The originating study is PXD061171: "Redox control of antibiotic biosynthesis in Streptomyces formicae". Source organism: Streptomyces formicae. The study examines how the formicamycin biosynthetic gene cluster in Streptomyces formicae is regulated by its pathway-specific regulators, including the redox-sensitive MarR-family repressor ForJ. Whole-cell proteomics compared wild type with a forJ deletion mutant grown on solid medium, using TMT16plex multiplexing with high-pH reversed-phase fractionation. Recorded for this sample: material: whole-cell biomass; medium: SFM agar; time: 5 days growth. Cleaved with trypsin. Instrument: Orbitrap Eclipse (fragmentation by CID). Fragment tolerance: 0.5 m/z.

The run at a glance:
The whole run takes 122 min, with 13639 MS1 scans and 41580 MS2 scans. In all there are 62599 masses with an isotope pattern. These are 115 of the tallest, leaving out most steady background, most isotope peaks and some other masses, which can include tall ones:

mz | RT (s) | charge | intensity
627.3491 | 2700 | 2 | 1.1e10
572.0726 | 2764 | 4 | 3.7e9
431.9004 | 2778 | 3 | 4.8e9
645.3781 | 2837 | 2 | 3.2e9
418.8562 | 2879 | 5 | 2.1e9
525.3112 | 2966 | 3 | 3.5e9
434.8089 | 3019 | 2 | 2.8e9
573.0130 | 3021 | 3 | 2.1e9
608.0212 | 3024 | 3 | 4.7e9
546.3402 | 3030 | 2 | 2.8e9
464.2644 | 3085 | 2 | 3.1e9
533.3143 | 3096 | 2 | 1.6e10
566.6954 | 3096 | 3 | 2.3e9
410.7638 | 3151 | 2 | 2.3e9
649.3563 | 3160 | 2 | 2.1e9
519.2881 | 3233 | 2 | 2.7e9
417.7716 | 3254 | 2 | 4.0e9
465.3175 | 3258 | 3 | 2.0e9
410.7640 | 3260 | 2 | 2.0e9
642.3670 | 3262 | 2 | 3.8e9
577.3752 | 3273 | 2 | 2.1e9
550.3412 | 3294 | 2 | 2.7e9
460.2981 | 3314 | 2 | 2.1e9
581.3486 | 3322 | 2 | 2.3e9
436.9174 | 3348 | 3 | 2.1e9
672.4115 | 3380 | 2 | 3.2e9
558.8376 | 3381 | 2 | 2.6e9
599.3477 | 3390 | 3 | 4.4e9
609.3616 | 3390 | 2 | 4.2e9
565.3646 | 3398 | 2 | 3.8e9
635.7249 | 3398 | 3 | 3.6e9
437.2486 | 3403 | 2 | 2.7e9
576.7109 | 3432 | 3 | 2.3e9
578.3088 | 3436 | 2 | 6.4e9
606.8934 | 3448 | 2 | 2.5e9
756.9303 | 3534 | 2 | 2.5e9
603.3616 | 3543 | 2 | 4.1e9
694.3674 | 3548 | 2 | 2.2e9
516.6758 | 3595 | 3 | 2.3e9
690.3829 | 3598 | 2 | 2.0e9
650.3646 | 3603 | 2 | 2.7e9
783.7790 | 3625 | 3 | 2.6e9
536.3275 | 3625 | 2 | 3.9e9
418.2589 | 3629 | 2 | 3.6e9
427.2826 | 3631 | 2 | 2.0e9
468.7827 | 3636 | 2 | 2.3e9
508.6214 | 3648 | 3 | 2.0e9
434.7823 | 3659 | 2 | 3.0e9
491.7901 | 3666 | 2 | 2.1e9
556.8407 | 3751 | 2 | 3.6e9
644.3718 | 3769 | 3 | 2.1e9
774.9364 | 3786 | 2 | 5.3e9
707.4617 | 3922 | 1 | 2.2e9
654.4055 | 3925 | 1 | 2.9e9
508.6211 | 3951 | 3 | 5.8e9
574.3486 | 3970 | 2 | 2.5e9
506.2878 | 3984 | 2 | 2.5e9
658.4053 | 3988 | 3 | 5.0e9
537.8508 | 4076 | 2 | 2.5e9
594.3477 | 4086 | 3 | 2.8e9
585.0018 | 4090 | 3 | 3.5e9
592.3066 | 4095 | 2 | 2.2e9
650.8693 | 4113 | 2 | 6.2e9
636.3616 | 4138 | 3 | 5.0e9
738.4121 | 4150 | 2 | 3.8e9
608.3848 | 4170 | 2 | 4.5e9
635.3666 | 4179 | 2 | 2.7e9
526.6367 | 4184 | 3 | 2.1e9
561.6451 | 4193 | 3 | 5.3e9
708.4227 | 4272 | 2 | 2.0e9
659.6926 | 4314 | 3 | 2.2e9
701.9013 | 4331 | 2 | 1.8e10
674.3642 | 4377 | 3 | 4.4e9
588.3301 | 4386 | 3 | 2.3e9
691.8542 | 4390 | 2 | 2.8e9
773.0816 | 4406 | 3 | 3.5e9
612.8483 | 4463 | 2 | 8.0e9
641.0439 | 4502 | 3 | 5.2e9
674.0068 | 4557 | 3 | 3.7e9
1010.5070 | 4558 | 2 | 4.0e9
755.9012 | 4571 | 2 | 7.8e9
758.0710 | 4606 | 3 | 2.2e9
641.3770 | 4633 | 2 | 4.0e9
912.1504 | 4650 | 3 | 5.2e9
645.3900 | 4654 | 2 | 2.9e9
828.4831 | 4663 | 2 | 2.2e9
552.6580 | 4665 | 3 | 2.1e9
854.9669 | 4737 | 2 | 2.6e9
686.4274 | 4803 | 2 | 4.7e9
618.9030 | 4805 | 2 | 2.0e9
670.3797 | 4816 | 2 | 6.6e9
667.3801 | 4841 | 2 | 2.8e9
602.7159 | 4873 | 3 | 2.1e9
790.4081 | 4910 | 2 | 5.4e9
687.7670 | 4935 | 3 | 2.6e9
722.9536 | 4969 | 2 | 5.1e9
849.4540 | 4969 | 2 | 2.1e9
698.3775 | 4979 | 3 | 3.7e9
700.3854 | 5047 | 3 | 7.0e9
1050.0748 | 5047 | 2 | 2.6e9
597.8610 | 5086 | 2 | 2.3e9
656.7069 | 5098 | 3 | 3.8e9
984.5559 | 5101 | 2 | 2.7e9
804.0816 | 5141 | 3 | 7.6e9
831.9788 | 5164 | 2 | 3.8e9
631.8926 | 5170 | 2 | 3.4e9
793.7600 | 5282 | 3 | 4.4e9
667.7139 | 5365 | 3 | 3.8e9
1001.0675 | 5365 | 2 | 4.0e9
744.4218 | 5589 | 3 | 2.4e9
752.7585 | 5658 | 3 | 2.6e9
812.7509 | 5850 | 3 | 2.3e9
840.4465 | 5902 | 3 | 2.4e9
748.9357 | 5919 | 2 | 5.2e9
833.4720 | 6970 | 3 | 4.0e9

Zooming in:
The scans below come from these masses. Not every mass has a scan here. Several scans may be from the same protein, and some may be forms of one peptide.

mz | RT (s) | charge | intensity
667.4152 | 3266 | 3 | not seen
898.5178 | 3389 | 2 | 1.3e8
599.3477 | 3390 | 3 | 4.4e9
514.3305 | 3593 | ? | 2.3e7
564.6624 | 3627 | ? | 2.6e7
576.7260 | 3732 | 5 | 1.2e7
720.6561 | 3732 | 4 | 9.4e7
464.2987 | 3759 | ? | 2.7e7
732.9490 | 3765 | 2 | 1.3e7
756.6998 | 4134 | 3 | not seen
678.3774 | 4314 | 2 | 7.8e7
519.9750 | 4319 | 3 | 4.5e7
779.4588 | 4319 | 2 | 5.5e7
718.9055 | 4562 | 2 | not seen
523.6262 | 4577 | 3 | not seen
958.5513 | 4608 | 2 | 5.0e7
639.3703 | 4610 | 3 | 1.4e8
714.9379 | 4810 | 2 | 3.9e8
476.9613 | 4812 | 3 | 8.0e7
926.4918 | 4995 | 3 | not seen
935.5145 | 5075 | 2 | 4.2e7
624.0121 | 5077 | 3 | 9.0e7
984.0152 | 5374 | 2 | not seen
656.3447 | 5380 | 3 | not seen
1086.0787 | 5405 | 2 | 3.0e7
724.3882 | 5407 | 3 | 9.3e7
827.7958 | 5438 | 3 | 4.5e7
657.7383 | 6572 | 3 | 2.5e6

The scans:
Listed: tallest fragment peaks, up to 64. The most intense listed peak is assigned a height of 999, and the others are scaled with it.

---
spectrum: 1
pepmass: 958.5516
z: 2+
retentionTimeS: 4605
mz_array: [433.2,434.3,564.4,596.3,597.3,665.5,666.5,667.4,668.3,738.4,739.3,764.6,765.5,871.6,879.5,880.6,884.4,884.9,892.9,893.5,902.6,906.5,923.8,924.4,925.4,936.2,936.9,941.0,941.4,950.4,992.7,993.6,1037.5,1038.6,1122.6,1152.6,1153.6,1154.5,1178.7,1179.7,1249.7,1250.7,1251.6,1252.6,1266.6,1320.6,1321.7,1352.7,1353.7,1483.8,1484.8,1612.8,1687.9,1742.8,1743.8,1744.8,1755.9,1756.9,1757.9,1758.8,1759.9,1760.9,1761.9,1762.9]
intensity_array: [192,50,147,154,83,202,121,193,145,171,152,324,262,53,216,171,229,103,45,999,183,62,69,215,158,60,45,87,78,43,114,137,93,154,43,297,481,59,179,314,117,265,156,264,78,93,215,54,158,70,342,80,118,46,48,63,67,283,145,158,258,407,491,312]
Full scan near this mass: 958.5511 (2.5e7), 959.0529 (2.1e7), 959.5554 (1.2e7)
What it could be: {"[TMTpro]-QYAAGELDVTK[TMTpro]I": "99%"}
Source protein: 3-methylmercaptopropionyl-CoA ligase (DmdB) (KY5_3951c, A0A291QB85)
Annotated peaks: y(4)+ = 764.6, b(8)+ = 1152.6, y(5)+ = 879.5, b(6)+ = 924.4, y(3)+ = 665.5, b(3)+ = 667.4, b(1)+ = 433.2, y(8)+ = 1178.7, b(4)+ = 738.4, b(6)+ isotope = 925.4, b(2)+ = 596.3, y(2)+ = 564.4, y(9)+ = 1249.7, y(6)+ = 992.7, b(7)+ = 1037.5, y(10)+ = 1320.6, y(11)+ = 1483.8, b(6)-H2O+ = 906.5, b(10)+ = 1352.7, b(1)+ isotope = 434.3, b(11)++ = 892.9

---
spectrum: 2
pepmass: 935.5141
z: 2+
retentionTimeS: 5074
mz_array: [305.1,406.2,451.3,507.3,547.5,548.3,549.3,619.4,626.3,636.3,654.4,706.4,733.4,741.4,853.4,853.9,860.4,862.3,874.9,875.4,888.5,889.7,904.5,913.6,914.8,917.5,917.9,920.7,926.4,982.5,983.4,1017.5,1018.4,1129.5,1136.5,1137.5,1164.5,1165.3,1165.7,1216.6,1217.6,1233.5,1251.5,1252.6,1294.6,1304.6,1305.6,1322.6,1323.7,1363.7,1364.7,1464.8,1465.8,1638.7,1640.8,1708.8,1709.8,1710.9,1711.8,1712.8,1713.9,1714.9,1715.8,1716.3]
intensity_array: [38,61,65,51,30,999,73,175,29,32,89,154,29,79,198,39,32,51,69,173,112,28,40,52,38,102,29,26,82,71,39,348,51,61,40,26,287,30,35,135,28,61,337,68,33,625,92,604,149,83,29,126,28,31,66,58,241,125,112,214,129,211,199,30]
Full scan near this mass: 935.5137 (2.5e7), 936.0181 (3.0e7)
What it could be: {"[TMTpro]-TTFSFEFSAPK[TMTpro]": "99%"}
Source protein: Methylenetetrahydrofolate reductase (KY5_2086c, A0A291Q6N7)
Annotated peaks: y(2)+ = 548.3, b(9)-H2O+ = 1304.6, b(9)+ = 1322.6, b(6)+ = 1017.5, b(8)+ = 1251.5, b(7)+ = 1164.5, y(5)+ = 853.4, y(3)+ = 619.4, y(4)+ = 706.4, b(9)+ isotope = 1323.7, y(8)+ = 1216.6, y(10)+ = 1464.8, b(5)+ = 888.5, b(9)-H2O+ isotope = 1305.6, b(3)+ = 654.4, y(9)+ = 1363.7, precursor-H2O++ = 926.4, b(4)+ = 741.4, y(2)+ isotope = 549.3, y(6)+ = 982.5, b(8)+ isotope = 1252.6, y(1)+ = 451.3, y(7)+ = 1129.5, b(8)-H2O+ = 1233.5, b(1)+ = 406.2, b(2)+ = 507.3, b(6)+ isotope = 1018.4, a(7)+ = 1136.5, y(6)+ isotope = 983.4, a(9)+ = 1294.6, b(3)-H2O+ = 636.3, a(5)+ = 860.4, a(3)+ = 626.3, y(9)+ isotope = 1364.7, b(5)+ isotope = 889.7, y(10)+ isotope = 1465.8, y(8)+ isotope = 1217.6

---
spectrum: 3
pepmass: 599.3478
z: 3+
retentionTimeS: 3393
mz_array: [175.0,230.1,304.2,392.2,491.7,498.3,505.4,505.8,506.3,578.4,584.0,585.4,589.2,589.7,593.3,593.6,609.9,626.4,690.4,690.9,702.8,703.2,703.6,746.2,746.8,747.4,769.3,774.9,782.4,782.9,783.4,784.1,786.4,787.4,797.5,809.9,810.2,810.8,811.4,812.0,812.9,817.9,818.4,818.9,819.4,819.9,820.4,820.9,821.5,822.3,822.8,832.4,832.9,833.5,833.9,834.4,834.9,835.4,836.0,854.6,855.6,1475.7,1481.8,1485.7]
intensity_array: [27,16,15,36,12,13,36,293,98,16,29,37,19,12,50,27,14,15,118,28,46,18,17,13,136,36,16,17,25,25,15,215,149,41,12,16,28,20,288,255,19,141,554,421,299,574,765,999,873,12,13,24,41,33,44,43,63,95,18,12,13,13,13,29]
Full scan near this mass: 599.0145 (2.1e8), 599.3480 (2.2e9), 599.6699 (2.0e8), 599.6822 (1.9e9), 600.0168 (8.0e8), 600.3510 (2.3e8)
What it could be: {"[TMTpro]-SWK[TMTpro]PSGQLER": "90%"}
Source protein: Putative lipoprotein (KY5_5078, A0A291QF03)
Annotated peaks: b(3)++ = 505.8, b(9)++ = 811.4, y(7)+ = 786.4, b(8)++ = 746.8, b(7)++ = 690.4, precursor-H2O+++ = 593.3, y(9)++ = 702.8, y(7)+ isotope = 787.4, y(5)-NH3+ = 585.4, b(1)+ = 392.2, y(1)+ = 175.0

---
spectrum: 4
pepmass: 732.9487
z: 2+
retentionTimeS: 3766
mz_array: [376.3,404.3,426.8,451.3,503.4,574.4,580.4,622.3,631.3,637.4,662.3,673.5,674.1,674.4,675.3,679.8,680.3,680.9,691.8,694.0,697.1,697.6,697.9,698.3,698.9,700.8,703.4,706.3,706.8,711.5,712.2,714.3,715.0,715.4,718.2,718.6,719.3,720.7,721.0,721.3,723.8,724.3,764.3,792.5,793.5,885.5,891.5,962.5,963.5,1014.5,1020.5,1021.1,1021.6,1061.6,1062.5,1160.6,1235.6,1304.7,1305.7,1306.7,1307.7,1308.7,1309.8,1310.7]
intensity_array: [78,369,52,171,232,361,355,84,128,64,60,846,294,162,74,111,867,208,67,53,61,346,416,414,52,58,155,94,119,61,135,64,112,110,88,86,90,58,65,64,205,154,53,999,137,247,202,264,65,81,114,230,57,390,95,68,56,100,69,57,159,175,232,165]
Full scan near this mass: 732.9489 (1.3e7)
What it could be: {"[TMTpro]-VVAVPDEK[TMTpro]": "99%"}
Source protein: 3-methylmercaptopropionyl-CoA ligase (DmdB) (KY5_3951c, A0A291QB85)
Annotated peaks: y(4)+ = 792.5, b(4)+ = 673.5, y(7)+ = 1061.6, b(1)+ = 404.3, b(3)+ = 574.4, y(2)+ = 580.4, y(6)+ = 962.5, b(6)+ = 885.5, b(2)+ = 503.4, precursor-H2O++ = 723.8, y(5)+ = 891.5, y(1)+ = 451.3, y(4)+ isotope = 793.5, y(7)+ isotope = 1062.5, b(7)+ = 1014.5, a(1)+ = 376.3, y(6)+ isotope = 963.5

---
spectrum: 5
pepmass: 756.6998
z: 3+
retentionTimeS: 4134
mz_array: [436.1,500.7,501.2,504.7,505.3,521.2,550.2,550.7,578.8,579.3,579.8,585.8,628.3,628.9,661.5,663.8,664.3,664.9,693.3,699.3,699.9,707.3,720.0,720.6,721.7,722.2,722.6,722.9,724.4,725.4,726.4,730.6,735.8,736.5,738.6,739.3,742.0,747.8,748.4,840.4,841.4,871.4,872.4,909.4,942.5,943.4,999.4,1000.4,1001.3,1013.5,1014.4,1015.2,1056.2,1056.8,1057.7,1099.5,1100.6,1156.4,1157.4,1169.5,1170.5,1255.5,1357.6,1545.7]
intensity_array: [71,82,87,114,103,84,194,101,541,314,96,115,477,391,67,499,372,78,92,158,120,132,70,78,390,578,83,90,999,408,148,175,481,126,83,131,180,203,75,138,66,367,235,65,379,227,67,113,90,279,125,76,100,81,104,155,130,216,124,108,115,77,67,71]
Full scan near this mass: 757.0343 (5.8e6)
What it could be: {"[TMTpro]-ESGDFC[Carbamidomethyl]VGVAAFPAM[Oxidation]HPR": "99%"}
Source protein: Methylenetetrahydrofolate reductase (KY5_2086c, A0A291Q6N7)
Annotated peaks: y(6)+ = 724.4, b(8)++ = 578.8, b(10)++ = 663.8, b(9)++ = 628.3, y(6)+ isotope = 725.4, y(8)+ = 942.5, y(7)+ = 871.4, y(9)+ = 1013.5, y(7)+ isotope = 872.4, y(8)+ isotope = 943.4, b(8)+ = 1156.4, a(3)+ or b(7)++ = 550.2, b(11)++ = 699.3, b(7)+ = 1099.5, b(5)+ = 840.4, y(6)-NH3+ = 707.3, b(7)+ isotope = 1100.6, y(9)+ isotope = 1014.4, b(8)+ isotope = 1157.4, y(11)++ = 585.8, b(6)+ = 1000.4, y(11)+ = 1169.5, b(4)+ = 693.3, b(6)+ isotope = 1001.3, b(2)+ = 521.2, b(6)++ = 500.7, b(9)+ = 1255.5, y(7)++ = 436.1, b(16)++ = 999.4, b(5)+ isotope = 841.4

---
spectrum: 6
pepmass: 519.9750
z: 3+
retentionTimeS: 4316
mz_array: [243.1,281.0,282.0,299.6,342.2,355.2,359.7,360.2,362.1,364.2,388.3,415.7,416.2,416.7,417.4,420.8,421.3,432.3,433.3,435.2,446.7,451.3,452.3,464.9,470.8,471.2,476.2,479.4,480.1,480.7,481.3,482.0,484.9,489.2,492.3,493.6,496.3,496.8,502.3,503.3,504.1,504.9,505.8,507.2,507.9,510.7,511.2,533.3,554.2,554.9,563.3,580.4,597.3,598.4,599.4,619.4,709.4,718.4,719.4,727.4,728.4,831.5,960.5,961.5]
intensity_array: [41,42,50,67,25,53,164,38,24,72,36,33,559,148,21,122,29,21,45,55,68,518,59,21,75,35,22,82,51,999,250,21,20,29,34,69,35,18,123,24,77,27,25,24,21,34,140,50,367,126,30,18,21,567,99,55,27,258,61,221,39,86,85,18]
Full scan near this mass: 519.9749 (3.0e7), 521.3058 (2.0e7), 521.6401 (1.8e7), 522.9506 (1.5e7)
What it could be: {"[TMTpro]-GEQVLEFK[TMTpro]": "99%"}
Source protein: Glycogen debranching enzyme (KY5_6311c, A0A291QHX7)
Annotated peaks: b(6)++ = 480.7, y(2)+ = 598.4, b(5)++ = 416.2, y(1)+ = 451.3, b(7)++ = 554.2, b(4)+ = 718.4, y(3)+ = 727.4, b(4)++ = 359.7, y(4)++ = 420.8, y(2)+ isotope = 599.4, b(5)+ = 831.5, b(6)+ = 960.5, b(4)+ isotope = 719.4, y(1)+ isotope = 452.3, b(3)+ = 619.4, y(3)+ isotope = 728.4, y(3)-H2O+ = 709.4, b(6)+ isotope = 961.5, y(2)-H2O+ = 580.4

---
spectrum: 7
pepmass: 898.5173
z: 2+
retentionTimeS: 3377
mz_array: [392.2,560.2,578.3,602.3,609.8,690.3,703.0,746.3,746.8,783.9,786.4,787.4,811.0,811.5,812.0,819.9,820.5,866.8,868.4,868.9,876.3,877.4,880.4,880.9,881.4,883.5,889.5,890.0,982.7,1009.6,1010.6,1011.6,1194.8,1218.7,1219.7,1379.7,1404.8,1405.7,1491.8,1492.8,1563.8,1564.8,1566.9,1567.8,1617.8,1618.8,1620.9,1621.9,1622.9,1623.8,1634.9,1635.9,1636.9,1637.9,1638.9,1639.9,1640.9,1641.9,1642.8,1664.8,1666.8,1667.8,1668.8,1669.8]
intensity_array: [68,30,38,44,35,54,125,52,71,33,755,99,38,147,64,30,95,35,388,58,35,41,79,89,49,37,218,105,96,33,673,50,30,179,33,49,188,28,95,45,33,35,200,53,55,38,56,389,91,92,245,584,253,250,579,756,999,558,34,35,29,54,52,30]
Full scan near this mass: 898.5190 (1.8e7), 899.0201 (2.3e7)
Same neutral mass as scan 3, in a different charge state and at about the same time. The peaks in common include that scan's b(1)+, b(9)++, y(7)+ and y(9)++.
What it could be: {"[TMTpro]-SWK[TMTpro]PSGQLER": "99%"}
Source protein: Putative lipoprotein (KY5_5078, A0A291QF03)
Annotated peaks: y(7)+ = 786.4, b(3)+ = 1010.6, b(9)+ = 1621.9, precursor-H2O++ = 889.5, y(9)+ = 1404.8, y(8)+ = 1218.7, b(9)++ = 811.5, y(9)++ = 703.0, y(7)+ isotope = 787.4, a(3)+ = 982.7, b(9)+ isotope = 1622.9, b(1)+ = 392.2, b(3)+ isotope = 1011.6, b(7)+ = 1379.7, y(5)+ = 602.3, b(2)+ = 578.3, y(8)++ = 609.8, y(8)+ isotope = 1219.7, b(2)-H2O+ = 560.2, b(5)+ = 1194.8, y(9)+ isotope = 1405.7

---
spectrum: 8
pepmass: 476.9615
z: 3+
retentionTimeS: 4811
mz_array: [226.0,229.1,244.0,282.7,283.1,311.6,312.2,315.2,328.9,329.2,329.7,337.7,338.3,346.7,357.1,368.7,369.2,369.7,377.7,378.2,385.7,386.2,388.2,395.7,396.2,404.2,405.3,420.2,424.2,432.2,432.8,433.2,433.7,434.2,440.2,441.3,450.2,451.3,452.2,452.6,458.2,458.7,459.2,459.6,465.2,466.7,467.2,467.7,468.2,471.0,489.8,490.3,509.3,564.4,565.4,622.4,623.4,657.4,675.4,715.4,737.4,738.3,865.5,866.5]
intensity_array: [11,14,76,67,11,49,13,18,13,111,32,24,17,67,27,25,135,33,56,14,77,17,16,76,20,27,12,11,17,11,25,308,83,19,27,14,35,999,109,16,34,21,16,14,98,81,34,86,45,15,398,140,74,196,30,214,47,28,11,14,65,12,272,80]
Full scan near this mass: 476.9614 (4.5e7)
What it could be: {"[TMTpro]-GFLDQLK[TMTpro]": "98%"}
Source protein: Antitoxin (KY5_5916c, A0A291QHH2)
Annotated peaks: y(1)+ = 451.3, b(6)++ = 489.8, b(5)++ = 433.2, b(5)+ = 865.5, b(3)+ = 622.4, y(2)+ = 564.4, b(4)++ = 369.2, y(1)+ isotope = 452.2, b(5)+ isotope = 866.5, b(2)+ = 509.3, y(3)++ = 346.7, y(2)++ = 282.7, b(4)+ = 737.4, b(3)+ isotope = 623.4, y(2)+ isotope = 565.4, y(4)++ = 404.2, b(4)+ isotope = 738.3

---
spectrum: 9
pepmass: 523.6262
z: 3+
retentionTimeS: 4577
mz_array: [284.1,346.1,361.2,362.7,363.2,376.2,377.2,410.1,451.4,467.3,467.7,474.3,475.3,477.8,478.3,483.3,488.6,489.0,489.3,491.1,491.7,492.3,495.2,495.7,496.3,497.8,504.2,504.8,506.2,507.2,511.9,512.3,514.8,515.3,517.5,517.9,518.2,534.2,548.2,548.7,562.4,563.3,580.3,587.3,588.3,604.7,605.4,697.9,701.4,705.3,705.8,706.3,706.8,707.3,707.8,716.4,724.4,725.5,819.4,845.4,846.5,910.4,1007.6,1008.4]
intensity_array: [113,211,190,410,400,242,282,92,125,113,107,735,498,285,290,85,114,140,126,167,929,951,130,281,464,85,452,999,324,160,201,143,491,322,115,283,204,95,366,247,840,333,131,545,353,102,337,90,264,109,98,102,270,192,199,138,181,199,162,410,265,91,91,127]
What it could be: {"[TMTpro]-WAPGEHILWR": "99%"}
Source protein: DUF402 domain-containing protein (KY5_5167c, A0A291QFG8)
Annotated peaks: b(6)++ = 491.7, b(2)+ = 562.4, y(3)+ = 474.3, y(4)+ = 587.3, y(8)++ = 504.2, b(5)+ = 845.4, y(5)++ = 362.7, b(7)++ = 548.2, b(2)+ isotope = 563.3, precursor-H2O+++ = 517.9, b(5)+ isotope = 846.5, y(2)+ = 361.2, y(5)+ = 724.4, b(4)+ = 716.4, y(8)+ = 1007.6, y(7)+ = 910.4, b(9)++ = 697.9

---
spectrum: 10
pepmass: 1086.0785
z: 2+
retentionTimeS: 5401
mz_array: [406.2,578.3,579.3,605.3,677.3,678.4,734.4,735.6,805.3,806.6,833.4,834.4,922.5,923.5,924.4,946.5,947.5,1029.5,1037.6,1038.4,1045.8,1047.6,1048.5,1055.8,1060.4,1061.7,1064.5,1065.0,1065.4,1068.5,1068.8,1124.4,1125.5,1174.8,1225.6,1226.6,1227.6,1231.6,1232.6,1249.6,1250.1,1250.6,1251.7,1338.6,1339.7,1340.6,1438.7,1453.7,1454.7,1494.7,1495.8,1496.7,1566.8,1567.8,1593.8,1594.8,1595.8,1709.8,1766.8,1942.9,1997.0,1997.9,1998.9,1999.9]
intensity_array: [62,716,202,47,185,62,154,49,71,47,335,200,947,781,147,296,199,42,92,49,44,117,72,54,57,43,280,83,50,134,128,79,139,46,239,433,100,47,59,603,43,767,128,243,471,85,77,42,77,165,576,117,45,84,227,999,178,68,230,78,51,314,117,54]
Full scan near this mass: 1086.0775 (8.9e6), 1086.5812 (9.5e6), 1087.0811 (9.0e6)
What it could be: {"[TMTpro]-TGDVGVITSDGFLTLTDR": "99%"}
Source protein: 3-methylmercaptopropionyl-CoA ligase (DmdB) (KY5_3951c, A0A291QB85)
Annotated peaks: y(8)+ = 922.5, b(3)+ = 578.3, b(10)+ = 1249.6, b(6)+ = 833.4, b(7)+ = 946.5, y(12)+ = 1338.6, y(11)+ = 1225.6, y(15)+ = 1593.8, b(3)+ isotope = 579.3, b(6)+ isotope = 834.4, b(7)+ isotope = 947.5, b(4)+ = 677.3, y(14)+ = 1494.7, b(5)+ = 734.4, b(8)+ = 1047.6, y(9)+ = 1037.6, y(10)+ = 1124.4, b(8)+ isotope = 1048.5, a(6)+ = 805.3, b(4)+ isotope = 678.4, b(1)+ = 406.2, b(10)-NH3+ = 1232.6, b(17)+ = 1997.0, b(5)+ isotope = 735.6, y(9)+ isotope = 1038.4, b(10)-H2O+ = 1231.6, y(5)+ = 605.3, b(13)+ = 1566.8, b(12)+ = 1453.7, b(8)-H2O+ = 1029.5

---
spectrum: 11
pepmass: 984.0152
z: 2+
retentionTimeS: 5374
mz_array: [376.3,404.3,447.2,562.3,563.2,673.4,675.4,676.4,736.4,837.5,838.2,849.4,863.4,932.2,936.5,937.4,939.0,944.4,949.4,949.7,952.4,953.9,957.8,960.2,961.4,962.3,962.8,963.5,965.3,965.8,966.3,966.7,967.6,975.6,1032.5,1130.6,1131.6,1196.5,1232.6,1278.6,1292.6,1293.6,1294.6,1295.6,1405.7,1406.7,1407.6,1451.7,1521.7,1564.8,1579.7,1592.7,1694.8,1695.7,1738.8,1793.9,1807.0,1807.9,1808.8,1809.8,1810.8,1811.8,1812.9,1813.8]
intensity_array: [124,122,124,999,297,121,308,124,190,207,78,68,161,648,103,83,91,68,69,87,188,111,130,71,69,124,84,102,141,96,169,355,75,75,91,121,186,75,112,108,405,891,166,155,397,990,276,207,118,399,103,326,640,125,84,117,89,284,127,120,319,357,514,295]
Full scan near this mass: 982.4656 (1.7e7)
What it could be: {"[TMTpro]-AADLPC[Carbamidomethyl]VVFSVDDVR": "70%"}
Source protein: Lactoylglutathione lyase-related lyase (KY5_2022, A0A291Q5G1), if the peptide is right
Annotated peaks: b(3)+ = 562.3, y(11)+ = 1292.6, y(12)+ = 1405.7, b(4)+ = 675.4, b(3)+ isotope = 563.2, y(7)+ = 837.5, b(4)+ isotope = 676.4, b(2)+ = 447.2, b(1)+ = 376.3, b(8)+ = 1130.6, y(8)+ = 936.5

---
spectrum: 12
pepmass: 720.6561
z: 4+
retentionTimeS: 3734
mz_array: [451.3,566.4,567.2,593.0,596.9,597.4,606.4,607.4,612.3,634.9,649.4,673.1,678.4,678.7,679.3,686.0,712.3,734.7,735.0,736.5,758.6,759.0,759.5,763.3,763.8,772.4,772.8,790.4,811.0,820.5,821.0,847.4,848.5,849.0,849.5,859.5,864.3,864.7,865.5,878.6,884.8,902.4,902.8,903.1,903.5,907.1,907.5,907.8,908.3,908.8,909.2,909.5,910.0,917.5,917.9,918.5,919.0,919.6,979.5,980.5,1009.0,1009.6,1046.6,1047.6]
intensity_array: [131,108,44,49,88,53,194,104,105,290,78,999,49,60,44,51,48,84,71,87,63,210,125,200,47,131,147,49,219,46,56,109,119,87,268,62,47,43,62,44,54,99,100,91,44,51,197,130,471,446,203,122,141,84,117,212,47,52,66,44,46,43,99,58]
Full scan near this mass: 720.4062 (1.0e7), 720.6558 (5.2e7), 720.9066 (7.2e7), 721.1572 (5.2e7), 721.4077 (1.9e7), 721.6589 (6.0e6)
What it could be: {"[TMTpro]-VSDLAQQHGDK[TMTpro]IDQGLDK[TMTpro]": "99%"}
Source protein: Antitoxin (KY5_5916c, A0A291QHH2)
Annotated peaks: b(13)+++ = 673.1, y(11)-H2O++ = 908.8, b(6)+ = 918.5, y(15)+++ = 759.0, y(8)++ = 763.3, b(3)+ = 606.4, y(1)+ = 451.3, b(5)-H2O+ or b(16)+++ = 772.4, y(11)++ = 917.9, y(5)-NH3+ = 847.4, y(2)+ = 566.4, b(7)+ = 1046.6, b(11)+++ = 596.9, y(10)++ = 849.0, y(4)+ = 736.5, b(15)+++ = 734.7, y(6)+ = 979.5, b(7)+ isotope = 1047.6, b(10)++ = 678.4, b(5)+ = 790.4, y(6)+ isotope = 980.5, y(2)+ isotope = 567.2, y(5)+ = 864.7

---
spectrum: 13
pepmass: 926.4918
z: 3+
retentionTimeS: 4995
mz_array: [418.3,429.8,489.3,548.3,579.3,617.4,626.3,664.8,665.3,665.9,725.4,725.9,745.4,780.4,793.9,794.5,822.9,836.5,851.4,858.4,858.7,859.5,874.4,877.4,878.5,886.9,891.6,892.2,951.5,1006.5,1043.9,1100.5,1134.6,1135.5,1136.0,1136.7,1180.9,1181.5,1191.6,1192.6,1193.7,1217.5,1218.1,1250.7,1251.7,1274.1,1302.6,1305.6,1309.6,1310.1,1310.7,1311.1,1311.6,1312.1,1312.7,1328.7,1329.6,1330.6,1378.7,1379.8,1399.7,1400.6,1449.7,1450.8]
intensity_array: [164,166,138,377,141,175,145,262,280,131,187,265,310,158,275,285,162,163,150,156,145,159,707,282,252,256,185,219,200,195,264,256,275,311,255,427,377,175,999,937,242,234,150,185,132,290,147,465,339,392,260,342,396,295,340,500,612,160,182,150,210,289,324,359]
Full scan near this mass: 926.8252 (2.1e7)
What it could be: {"[TMTpro]-LAQQISSFAQAHGGAEGQIAYIGR": "99%"}
Source protein: Uncharacterized protein (KY5_1857c, A0A291Q5V9)
Annotated peaks: y(12)+ = 1191.6, y(12)+ isotope = 1192.6, y(13)+ = 1328.7, y(23)++ = 1180.9, b(11)+ isotope = 1450.8, b(11)+ = 1449.7, b(20)++ = 1135.5, b(4)+ = 745.4, y(8)+ = 877.4, y(13)++ = 665.3, y(11)+ = 1134.6, b(12)++ = 793.9, b(21)++ = 1217.5, y(14)+ = 1399.7, b(16)++ or y(19)-H2O++ = 951.5, y(9)+ = 1006.5, b(9)+ = 1250.7, b(10)+ = 1378.7, b(3)+ = 617.4, b(1)+ = 418.3, b(13)++ = 822.9, y(8)-H2O+ = 859.5, b(5)+ = 858.4, b(14)++ = 851.4, b(10)+ isotope = 1379.8, b(23)++ = 1302.6, y(5)+ = 579.3, b(2)+ = 489.3, b(9)+ isotope = 1251.7

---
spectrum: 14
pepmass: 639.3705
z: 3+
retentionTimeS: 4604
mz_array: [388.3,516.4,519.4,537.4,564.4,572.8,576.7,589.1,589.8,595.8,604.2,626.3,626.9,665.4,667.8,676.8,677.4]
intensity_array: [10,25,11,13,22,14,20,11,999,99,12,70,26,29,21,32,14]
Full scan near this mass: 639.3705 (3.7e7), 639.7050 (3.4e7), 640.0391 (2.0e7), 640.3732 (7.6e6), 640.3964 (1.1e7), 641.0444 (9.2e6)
What it could be: {"[TMTpro]-QYAAGELDVTK[TMTpro]I": "90%"}
Source protein: 3-methylmercaptopropionyl-CoA ligase (DmdB) (KY5_3951c, A0A291QB85)
Annotated peaks: y(8)++ = 589.8, b(9)++ = 626.3, b(10)++ = 676.8, y(3)+ = 665.4, y(2)+ = 564.4, b(10)-H2O++ = 667.8

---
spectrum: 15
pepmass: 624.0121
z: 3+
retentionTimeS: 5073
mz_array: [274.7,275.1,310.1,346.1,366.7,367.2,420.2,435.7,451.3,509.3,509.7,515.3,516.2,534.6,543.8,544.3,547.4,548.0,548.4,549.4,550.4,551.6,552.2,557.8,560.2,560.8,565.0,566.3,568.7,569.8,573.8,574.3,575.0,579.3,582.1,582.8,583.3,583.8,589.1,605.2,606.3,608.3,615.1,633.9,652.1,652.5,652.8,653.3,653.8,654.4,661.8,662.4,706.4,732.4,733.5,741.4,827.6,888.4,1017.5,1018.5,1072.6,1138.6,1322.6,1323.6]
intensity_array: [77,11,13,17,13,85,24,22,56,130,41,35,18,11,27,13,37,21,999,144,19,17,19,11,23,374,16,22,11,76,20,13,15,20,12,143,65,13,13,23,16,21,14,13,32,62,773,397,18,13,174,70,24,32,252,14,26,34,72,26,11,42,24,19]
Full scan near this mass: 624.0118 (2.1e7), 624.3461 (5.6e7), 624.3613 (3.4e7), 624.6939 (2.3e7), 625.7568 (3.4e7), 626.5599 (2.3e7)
The same neutral mass as scan 2, at another charge and at about the same time. Recurring here: that scan's b(5)+, b(6)+, b(9)+, y(1)+, y(2)+ and y(4)+.
What it could be: {"[TMTpro]-TTFSFEFSAPK[TMTpro]": "99%"}
Source protein: Methylenetetrahydrofolate reductase (KY5_2086c, A0A291Q6N7)
Annotated peaks: y(2)+ = 548.4, b(9)-H2O++ = 652.8, b(9)++ = 661.8, y(2)+ isotope = 549.4, b(7)++ = 582.8, b(6)++ = 509.3, y(2)++ = 274.7, b(6)+ = 1017.5, y(1)+ = 451.3, b(5)+ = 888.4, b(6)+ isotope = 1018.5, b(9)+ = 1322.6, y(4)+ = 706.4, b(5)-H2O++ = 435.7, b(7)-H2O++ = 573.8, b(9)+ isotope = 1323.6

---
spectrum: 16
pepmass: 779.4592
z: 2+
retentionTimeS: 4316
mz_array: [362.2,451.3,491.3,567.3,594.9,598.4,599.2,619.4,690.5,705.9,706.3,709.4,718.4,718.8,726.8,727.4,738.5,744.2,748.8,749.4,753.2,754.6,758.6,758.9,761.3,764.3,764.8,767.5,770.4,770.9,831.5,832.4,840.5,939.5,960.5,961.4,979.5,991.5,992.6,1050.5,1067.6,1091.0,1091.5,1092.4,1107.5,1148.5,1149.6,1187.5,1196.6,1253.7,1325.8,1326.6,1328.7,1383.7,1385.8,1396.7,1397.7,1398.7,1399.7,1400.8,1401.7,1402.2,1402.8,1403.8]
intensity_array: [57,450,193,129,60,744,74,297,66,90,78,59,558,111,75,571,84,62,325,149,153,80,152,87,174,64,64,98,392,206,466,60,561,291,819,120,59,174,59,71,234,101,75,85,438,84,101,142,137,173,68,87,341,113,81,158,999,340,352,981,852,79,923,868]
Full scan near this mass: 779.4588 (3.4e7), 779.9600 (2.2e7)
The same neutral mass as scan 6, in a different charge state and at about the same time. The peaks in common include scan 6's b(3)+, b(4)+, b(5)+, b(6)+, y(1)+, y(2)+ and y(3)+.
What it could be: {"[TMTpro]-GEQVLEFK[TMTpro]": "99%"}
Source protein: Glycogen debranching enzyme (KY5_6311c, A0A291QHX7)
Annotated peaks: b(6)+ = 960.5, y(2)+ = 598.4, y(3)+ = 727.4, y(4)+ = 840.5, b(4)+ = 718.4, b(5)+ = 831.5, y(1)+ = 451.3, b(7)+ = 1107.5, precursor-H2O++ = 770.4, b(3)+ = 619.4, y(5)+ = 939.5, y(6)+ = 1067.6, b(2)+ = 491.3, y(7)+ = 1196.6, b(6)+ isotope = 961.4, y(2)+ isotope = 599.2, y(6)-NH3+ = 1050.5, a(4)+ = 690.5, b(5)+ isotope = 832.4, y(3)-H2O+ = 709.4, b(1)+ = 362.2

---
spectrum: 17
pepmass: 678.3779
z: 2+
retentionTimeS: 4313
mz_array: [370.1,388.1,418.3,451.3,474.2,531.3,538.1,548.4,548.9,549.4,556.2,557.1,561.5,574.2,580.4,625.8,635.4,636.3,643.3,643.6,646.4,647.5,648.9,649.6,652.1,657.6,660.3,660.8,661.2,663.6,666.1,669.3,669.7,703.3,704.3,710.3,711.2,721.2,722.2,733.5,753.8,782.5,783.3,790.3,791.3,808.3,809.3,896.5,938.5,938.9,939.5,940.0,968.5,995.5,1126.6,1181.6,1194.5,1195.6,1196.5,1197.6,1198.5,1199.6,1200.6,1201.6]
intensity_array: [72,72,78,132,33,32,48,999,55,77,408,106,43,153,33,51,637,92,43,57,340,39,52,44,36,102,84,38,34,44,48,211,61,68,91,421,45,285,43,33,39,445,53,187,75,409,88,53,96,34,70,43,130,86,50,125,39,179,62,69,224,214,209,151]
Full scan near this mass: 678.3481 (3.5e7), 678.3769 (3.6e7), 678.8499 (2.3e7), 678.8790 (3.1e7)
What it could be: {"[TMTpro]-LLDSYVGER": "99%"}
Source protein: N-acetylglutamate synthase (KY5_4485, A0A291QDG5)
Annotated peaks: y(6)+ = 710.3, y(7)-NH3+ = 808.3, b(3)+ = 646.4, precursor-H2O++ = 669.3, b(8)+ = 1181.6, y(8)+ = 938.5, y(7)-NH3+ isotope = 809.3, b(6)+ = 995.5, b(1)+ = 418.3, b(5)+ = 896.5, y(6)+ isotope = 711.2, b(3)+ isotope = 647.5, b(4)+ = 733.5, b(2)+ = 531.3

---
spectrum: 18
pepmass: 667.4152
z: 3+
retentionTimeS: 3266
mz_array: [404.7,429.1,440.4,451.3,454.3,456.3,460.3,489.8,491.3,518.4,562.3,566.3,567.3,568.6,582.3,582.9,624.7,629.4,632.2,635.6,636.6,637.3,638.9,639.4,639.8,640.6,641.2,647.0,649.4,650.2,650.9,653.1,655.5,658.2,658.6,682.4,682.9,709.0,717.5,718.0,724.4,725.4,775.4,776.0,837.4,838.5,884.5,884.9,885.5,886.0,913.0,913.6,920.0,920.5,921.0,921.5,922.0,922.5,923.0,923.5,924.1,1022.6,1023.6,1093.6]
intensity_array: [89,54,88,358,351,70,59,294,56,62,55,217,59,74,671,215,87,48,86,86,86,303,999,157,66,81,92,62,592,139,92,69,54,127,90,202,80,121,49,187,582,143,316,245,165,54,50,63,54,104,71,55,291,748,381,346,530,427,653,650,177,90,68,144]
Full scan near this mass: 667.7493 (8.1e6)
What it could be: {"[TMTpro]-K[TMTpro]AVAGQISADK[TMTpro]": "99%"}
Source protein: Putative lipoprotein (KY5_5078, A0A291QF03)
Annotated peaks: b(7)++ = 638.9, b(6)++ = 582.3, y(4)+ = 724.4, y(1)+ = 451.3, b(3)++ = 454.3, b(10)++ = 775.4, y(3)+ = 637.3, b(4)++ = 489.8, y(2)+ = 566.3, b(8)++ = 682.4, b(9)++ = 718.0, y(5)+ = 837.4, y(8)+ = 1093.6, y(4)+ isotope = 725.4, b(9)-H2O++ = 709.0, y(7)+ = 1022.6, b(2)++ = 404.7, y(7)+ isotope = 1023.6, b(5)++ = 518.4, y(2)+ isotope = 567.3, y(5)+ isotope = 838.5

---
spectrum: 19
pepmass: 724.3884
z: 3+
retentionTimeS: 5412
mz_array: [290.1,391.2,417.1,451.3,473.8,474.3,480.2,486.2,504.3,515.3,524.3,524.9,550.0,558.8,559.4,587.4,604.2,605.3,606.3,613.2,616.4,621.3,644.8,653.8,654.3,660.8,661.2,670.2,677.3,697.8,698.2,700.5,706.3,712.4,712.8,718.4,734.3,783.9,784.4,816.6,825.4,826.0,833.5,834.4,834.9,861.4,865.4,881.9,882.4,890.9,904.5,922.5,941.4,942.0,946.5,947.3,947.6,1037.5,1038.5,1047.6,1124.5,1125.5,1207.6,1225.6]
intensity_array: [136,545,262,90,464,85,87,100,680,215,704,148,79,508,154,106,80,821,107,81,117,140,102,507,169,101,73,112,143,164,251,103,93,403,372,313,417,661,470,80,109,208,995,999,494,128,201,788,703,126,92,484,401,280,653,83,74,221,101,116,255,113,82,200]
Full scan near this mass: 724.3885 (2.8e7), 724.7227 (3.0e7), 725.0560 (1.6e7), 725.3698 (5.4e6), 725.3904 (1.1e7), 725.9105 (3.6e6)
Same neutral mass as scan 10, in a different charge state and at about the same time. Shared peaks include scan 10's b(6)+, b(7)+, b(8)+, y(5)+, y(8)+, y(9)+, y(10)+ and y(11)+.
What it could be: {"[TMTpro]-TGDVGVITSDGFLTLTDR": "99%"}
Source protein: 3-methylmercaptopropionyl-CoA ligase (DmdB) (KY5_3951c, A0A291QB85)
Annotated peaks: b(14)++ = 834.4, b(6)+ = 833.5, y(5)+ = 605.3, y(4)+ = 504.3, b(13)++ = 783.9, b(7)+ = 946.5, y(3)+ = 391.2, b(9)-H2O++ = 558.8, b(11)++ = 653.8, y(8)+ = 922.5, b(5)+ = 734.3, b(16)++ = 941.4, y(6)+ = 718.4, y(10)+ = 1124.5, y(9)+ = 1037.5, y(7)+ = 865.4, y(11)+ = 1225.6, b(4)+ = 677.3, y(2)+ = 290.1, b(15)++ = 890.9, b(10)-H2O++ = 616.4, b(8)+ = 1047.6, y(10)+ isotope = 1125.5, y(12)++ = 670.2, b(14)-H2O++ = 825.4, y(5)+ isotope = 606.3, y(6)-H2O+ = 700.5, b(11)-H2O++ = 644.8, y(12)-H2O++ = 660.8, y(9)+ isotope = 1038.5, y(4)-H2O+ = 486.2, y(8)-H2O+ = 904.5, b(7)+ isotope = 947.3, y(11)-H2O+ = 1207.6, y(11)++ = 613.2

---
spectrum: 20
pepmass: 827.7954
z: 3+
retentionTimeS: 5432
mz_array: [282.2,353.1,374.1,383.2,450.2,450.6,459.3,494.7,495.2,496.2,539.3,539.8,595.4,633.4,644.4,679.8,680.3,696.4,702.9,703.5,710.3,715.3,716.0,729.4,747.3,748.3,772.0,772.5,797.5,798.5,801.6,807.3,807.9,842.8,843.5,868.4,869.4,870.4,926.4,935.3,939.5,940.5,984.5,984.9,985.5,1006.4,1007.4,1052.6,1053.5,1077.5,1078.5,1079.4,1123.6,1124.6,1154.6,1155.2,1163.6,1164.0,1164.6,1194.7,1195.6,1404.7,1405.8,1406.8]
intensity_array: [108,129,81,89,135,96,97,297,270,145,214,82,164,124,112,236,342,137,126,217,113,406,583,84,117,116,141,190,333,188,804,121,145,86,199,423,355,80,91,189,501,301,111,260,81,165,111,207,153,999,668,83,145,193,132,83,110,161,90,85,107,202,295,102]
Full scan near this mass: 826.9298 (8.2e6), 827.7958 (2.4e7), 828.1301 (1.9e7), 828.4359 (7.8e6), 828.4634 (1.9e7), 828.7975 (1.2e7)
What it could be: {"[TMTpro]-EAQGGSTAAPLAALAATTVLAHR": "99%"}
Source protein: Puitative transferase (KY5_6934, A0A291QK49)
Annotated peaks: b(9)+ = 1077.5, b(9)+ isotope = 1078.5, y(9)+ = 939.5, y(8)+ = 868.4, b(13)++ = 715.3, b(12)++ = 680.3, y(7)+ = 797.5, y(9)+ isotope = 940.5, y(10)+ = 1052.6, y(14)+ = 1404.7, b(16)++ = 843.5, y(7)+ isotope = 798.5, b(8)+ = 1006.4, y(5)+ = 595.4, y(10)+ isotope = 1053.5, b(15)++ = 807.9, y(11)+ = 1123.6, y(4)+ = 496.2, b(14)++ = 772.0, y(6)+ = 696.4, b(22)++ = 1154.6, y(14)++ = 702.9, b(3)+ = 633.4, b(5)+ = 747.3, b(11)++ = 644.4, b(19)-H2O++ = 984.5, b(8)+ isotope = 1007.4, y(3)+ = 383.2, y(12)+ = 1194.7, b(5)-H2O+ or y(15)-H2O++ = 729.4

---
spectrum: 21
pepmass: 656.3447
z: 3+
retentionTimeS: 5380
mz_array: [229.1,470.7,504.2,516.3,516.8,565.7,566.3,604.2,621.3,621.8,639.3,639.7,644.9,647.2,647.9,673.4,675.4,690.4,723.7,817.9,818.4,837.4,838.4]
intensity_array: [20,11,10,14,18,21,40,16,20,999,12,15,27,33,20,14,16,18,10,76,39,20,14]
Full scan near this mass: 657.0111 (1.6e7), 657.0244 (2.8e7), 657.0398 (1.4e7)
What it could be: {"[TMTpro]-AADLPC[Carbamidomethyl]VVFSVDDVR": "90%"}
Source protein: Lactoylglutathione lyase-related lyase (KY5_2022, A0A291Q5G1)
Annotated peaks: b(8)++ = 566.3, y(7)+ = 837.4

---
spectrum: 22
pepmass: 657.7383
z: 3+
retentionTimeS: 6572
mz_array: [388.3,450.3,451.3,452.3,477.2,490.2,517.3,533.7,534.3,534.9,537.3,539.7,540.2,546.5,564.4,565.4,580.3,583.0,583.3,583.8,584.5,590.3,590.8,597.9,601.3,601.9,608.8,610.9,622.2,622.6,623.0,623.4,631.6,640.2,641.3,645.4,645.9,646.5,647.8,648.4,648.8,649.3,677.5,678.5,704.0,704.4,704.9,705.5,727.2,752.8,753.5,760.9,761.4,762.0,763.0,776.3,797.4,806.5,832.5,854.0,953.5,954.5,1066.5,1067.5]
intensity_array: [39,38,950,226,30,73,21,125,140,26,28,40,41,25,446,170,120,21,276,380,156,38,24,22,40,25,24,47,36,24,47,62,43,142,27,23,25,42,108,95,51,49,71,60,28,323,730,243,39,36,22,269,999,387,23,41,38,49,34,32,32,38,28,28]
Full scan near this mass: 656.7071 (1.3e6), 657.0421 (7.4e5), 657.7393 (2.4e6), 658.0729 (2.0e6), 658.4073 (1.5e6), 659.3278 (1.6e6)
What it could be: {"[TMTpro]-LTYAAELVELIK[TMTpro]": "99%"}
Source protein: Methylenetetrahydrofolate reductase (KY5_2086c, A0A291Q6N7)
Annotated peaks: b(11)++ = 761.4, y(1)+ = 451.3, b(10)++ = 704.9, y(2)+ = 564.4, b(8)++ = 583.8, y(1)+ isotope = 452.3, y(2)+ isotope = 565.4, b(7)++ = 534.3, b(9)++ = 647.8, y(3)+ = 677.5, b(6)+ = 953.5, b(7)+ = 1066.5, y(9)++ = 645.4, b(4)+ = 753.5

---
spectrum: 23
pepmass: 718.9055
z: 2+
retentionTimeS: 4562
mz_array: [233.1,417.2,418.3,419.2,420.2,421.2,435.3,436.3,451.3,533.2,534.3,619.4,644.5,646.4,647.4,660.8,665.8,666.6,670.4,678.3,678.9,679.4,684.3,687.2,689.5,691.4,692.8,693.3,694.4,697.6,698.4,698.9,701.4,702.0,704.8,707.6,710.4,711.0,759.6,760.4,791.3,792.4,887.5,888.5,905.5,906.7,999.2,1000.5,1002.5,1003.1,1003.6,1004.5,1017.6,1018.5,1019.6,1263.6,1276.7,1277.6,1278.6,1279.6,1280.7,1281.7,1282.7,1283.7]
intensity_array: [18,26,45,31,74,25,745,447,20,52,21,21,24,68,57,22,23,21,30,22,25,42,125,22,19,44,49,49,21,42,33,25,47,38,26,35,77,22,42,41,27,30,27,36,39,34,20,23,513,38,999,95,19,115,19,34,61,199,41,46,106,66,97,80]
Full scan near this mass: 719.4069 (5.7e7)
What it could be: {"[TMTpro]-DLILGADPYR": "70%"}
Source protein: Cytochrome P450 (KY5_6246, A0A291QIF7), if the peptide is right
Annotated peaks: y(3)+ = 435.3, b(7)+ = 1002.5, b(1)+ = 420.2, b(3)+ = 646.4, y(3)-NH3+ = 418.3, y(7)+ = 791.3, b(6)+ = 887.5, y(3)-H2O+ = 417.2, b(1)+ isotope = 421.2, y(9)-NH3+ = 1000.5, y(6)+ = 678.3, y(9)+ = 1017.6

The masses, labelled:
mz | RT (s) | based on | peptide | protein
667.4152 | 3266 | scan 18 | [TMTpro]-K[TMTpro]AVAGQISADK[TMTpro] | Putative lipoprotein (A0A291QF03)
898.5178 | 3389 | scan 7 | [TMTpro]-SWK[TMTpro]PSGQLER | Putative lipoprotein (A0A291QF03)
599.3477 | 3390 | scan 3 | [TMTpro]-SWK[TMTpro]PSGQLER | Putative lipoprotein (A0A291QF03)
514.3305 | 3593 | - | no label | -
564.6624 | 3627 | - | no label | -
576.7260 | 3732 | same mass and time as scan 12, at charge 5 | [TMTpro]-VSDLAQQHGDK[TMTpro]IDQGLDK[TMTpro] | Antitoxin (A0A291QHH2)
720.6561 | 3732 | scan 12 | [TMTpro]-VSDLAQQHGDK[TMTpro]IDQGLDK[TMTpro] | Antitoxin (A0A291QHH2)
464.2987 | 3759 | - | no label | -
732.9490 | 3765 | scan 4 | [TMTpro]-VVAVPDEK[TMTpro] | 3-methylmercaptopropionyl-CoA ligase (DmdB) (A0A291QB85)
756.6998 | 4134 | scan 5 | [TMTpro]-ESGDFC[Carbamidomethyl]VGVAAFPAM[Oxidation]HPR | Methylenetetrahydrofolate reductase (A0A291Q6N7)
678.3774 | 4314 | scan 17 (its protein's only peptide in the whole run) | [TMTpro]-LLDSYVGER | N-acetylglutamate synthase (A0A291QDG5) (rests on one peptide)
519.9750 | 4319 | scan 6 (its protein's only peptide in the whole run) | [TMTpro]-GEQVLEFK[TMTpro] | Glycogen debranching enzyme (A0A291QHX7) (rests on one peptide)
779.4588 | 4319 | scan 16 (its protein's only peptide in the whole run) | [TMTpro]-GEQVLEFK[TMTpro] | Glycogen debranching enzyme (A0A291QHX7) (rests on one peptide)
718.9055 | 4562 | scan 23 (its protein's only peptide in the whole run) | [TMTpro]-DLILGADPYR (uncertain) | Cytochrome P450 (A0A291QIF7), if the peptide is right (rests on one peptide)
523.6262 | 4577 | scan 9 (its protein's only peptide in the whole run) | [TMTpro]-WAPGEHILWR | DUF402 domain-containing protein (A0A291QFG8) (rests on one peptide)
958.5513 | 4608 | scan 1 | [TMTpro]-QYAAGELDVTK[TMTpro]I | 3-methylmercaptopropionyl-CoA ligase (DmdB) (A0A291QB85)
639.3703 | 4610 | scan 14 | [TMTpro]-QYAAGELDVTK[TMTpro]I | 3-methylmercaptopropionyl-CoA ligase (DmdB) (A0A291QB85)
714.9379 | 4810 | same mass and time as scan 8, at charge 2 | [TMTpro]-GFLDQLK[TMTpro] | Antitoxin (A0A291QHH2)
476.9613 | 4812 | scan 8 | [TMTpro]-GFLDQLK[TMTpro] | Antitoxin (A0A291QHH2)
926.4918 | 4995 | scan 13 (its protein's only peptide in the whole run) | [TMTpro]-LAQQISSFAQAHGGAEGQIAYIGR | Uncharacterized protein (A0A291Q5V9) (rests on one peptide)
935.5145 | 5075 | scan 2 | [TMTpro]-TTFSFEFSAPK[TMTpro] | Methylenetetrahydrofolate reductase (A0A291Q6N7)
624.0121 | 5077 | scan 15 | [TMTpro]-TTFSFEFSAPK[TMTpro] | Methylenetetrahydrofolate reductase (A0A291Q6N7)
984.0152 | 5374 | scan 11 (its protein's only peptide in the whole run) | [TMTpro]-AADLPC[Carbamidomethyl]VVFSVDDVR (uncertain) | Lactoylglutathione lyase-related lyase (A0A291Q5G1), if the peptide is right (rests on one peptide)
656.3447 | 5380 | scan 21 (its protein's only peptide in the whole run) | [TMTpro]-AADLPC[Carbamidomethyl]VVFSVDDVR | Lactoylglutathione lyase-related lyase (A0A291Q5G1) (rests on one peptide)
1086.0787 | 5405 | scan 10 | [TMTpro]-TGDVGVITSDGFLTLTDR | 3-methylmercaptopropionyl-CoA ligase (DmdB) (A0A291QB85)
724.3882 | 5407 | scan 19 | [TMTpro]-TGDVGVITSDGFLTLTDR | 3-methylmercaptopropionyl-CoA ligase (DmdB) (A0A291QB85)
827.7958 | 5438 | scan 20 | [TMTpro]-EAQGGSTAAPLAALAATTVLAHR | Puitative transferase (A0A291QK49)
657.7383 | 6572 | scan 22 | [TMTpro]-LTYAAELVELIK[TMTpro] | Methylenetetrahydrofolate reductase (A0A291Q6N7)

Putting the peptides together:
- Scans 1, 4, 10, 14 and 19: 3 peptides of 3-methylmercaptopropionyl-CoA ligase (DmdB) (KY5_3951c, A0A291QB85). These scans cover residues 421-438, 470-477 and 538-549 of its 549 residues.
- Scans 2, 5, 15 and 22: 3 peptides of Methylenetetrahydrofolate reductase (KY5_2086c, A0A291Q6N7). These scans cover residues 7-17 and 120-149 of its 287 residues.
- Scans 3, 7 and 18: 2 peptides of Putative lipoprotein (KY5_5078, A0A291QF03). These scans cover residues 98-108 and 110-119 of its 418 residues.
- Scans 8 and 12: 2 peptides of Antitoxin (KY5_5916c, A0A291QHH2). These scans cover residues 2-8 and 18-35 of its 91 residues.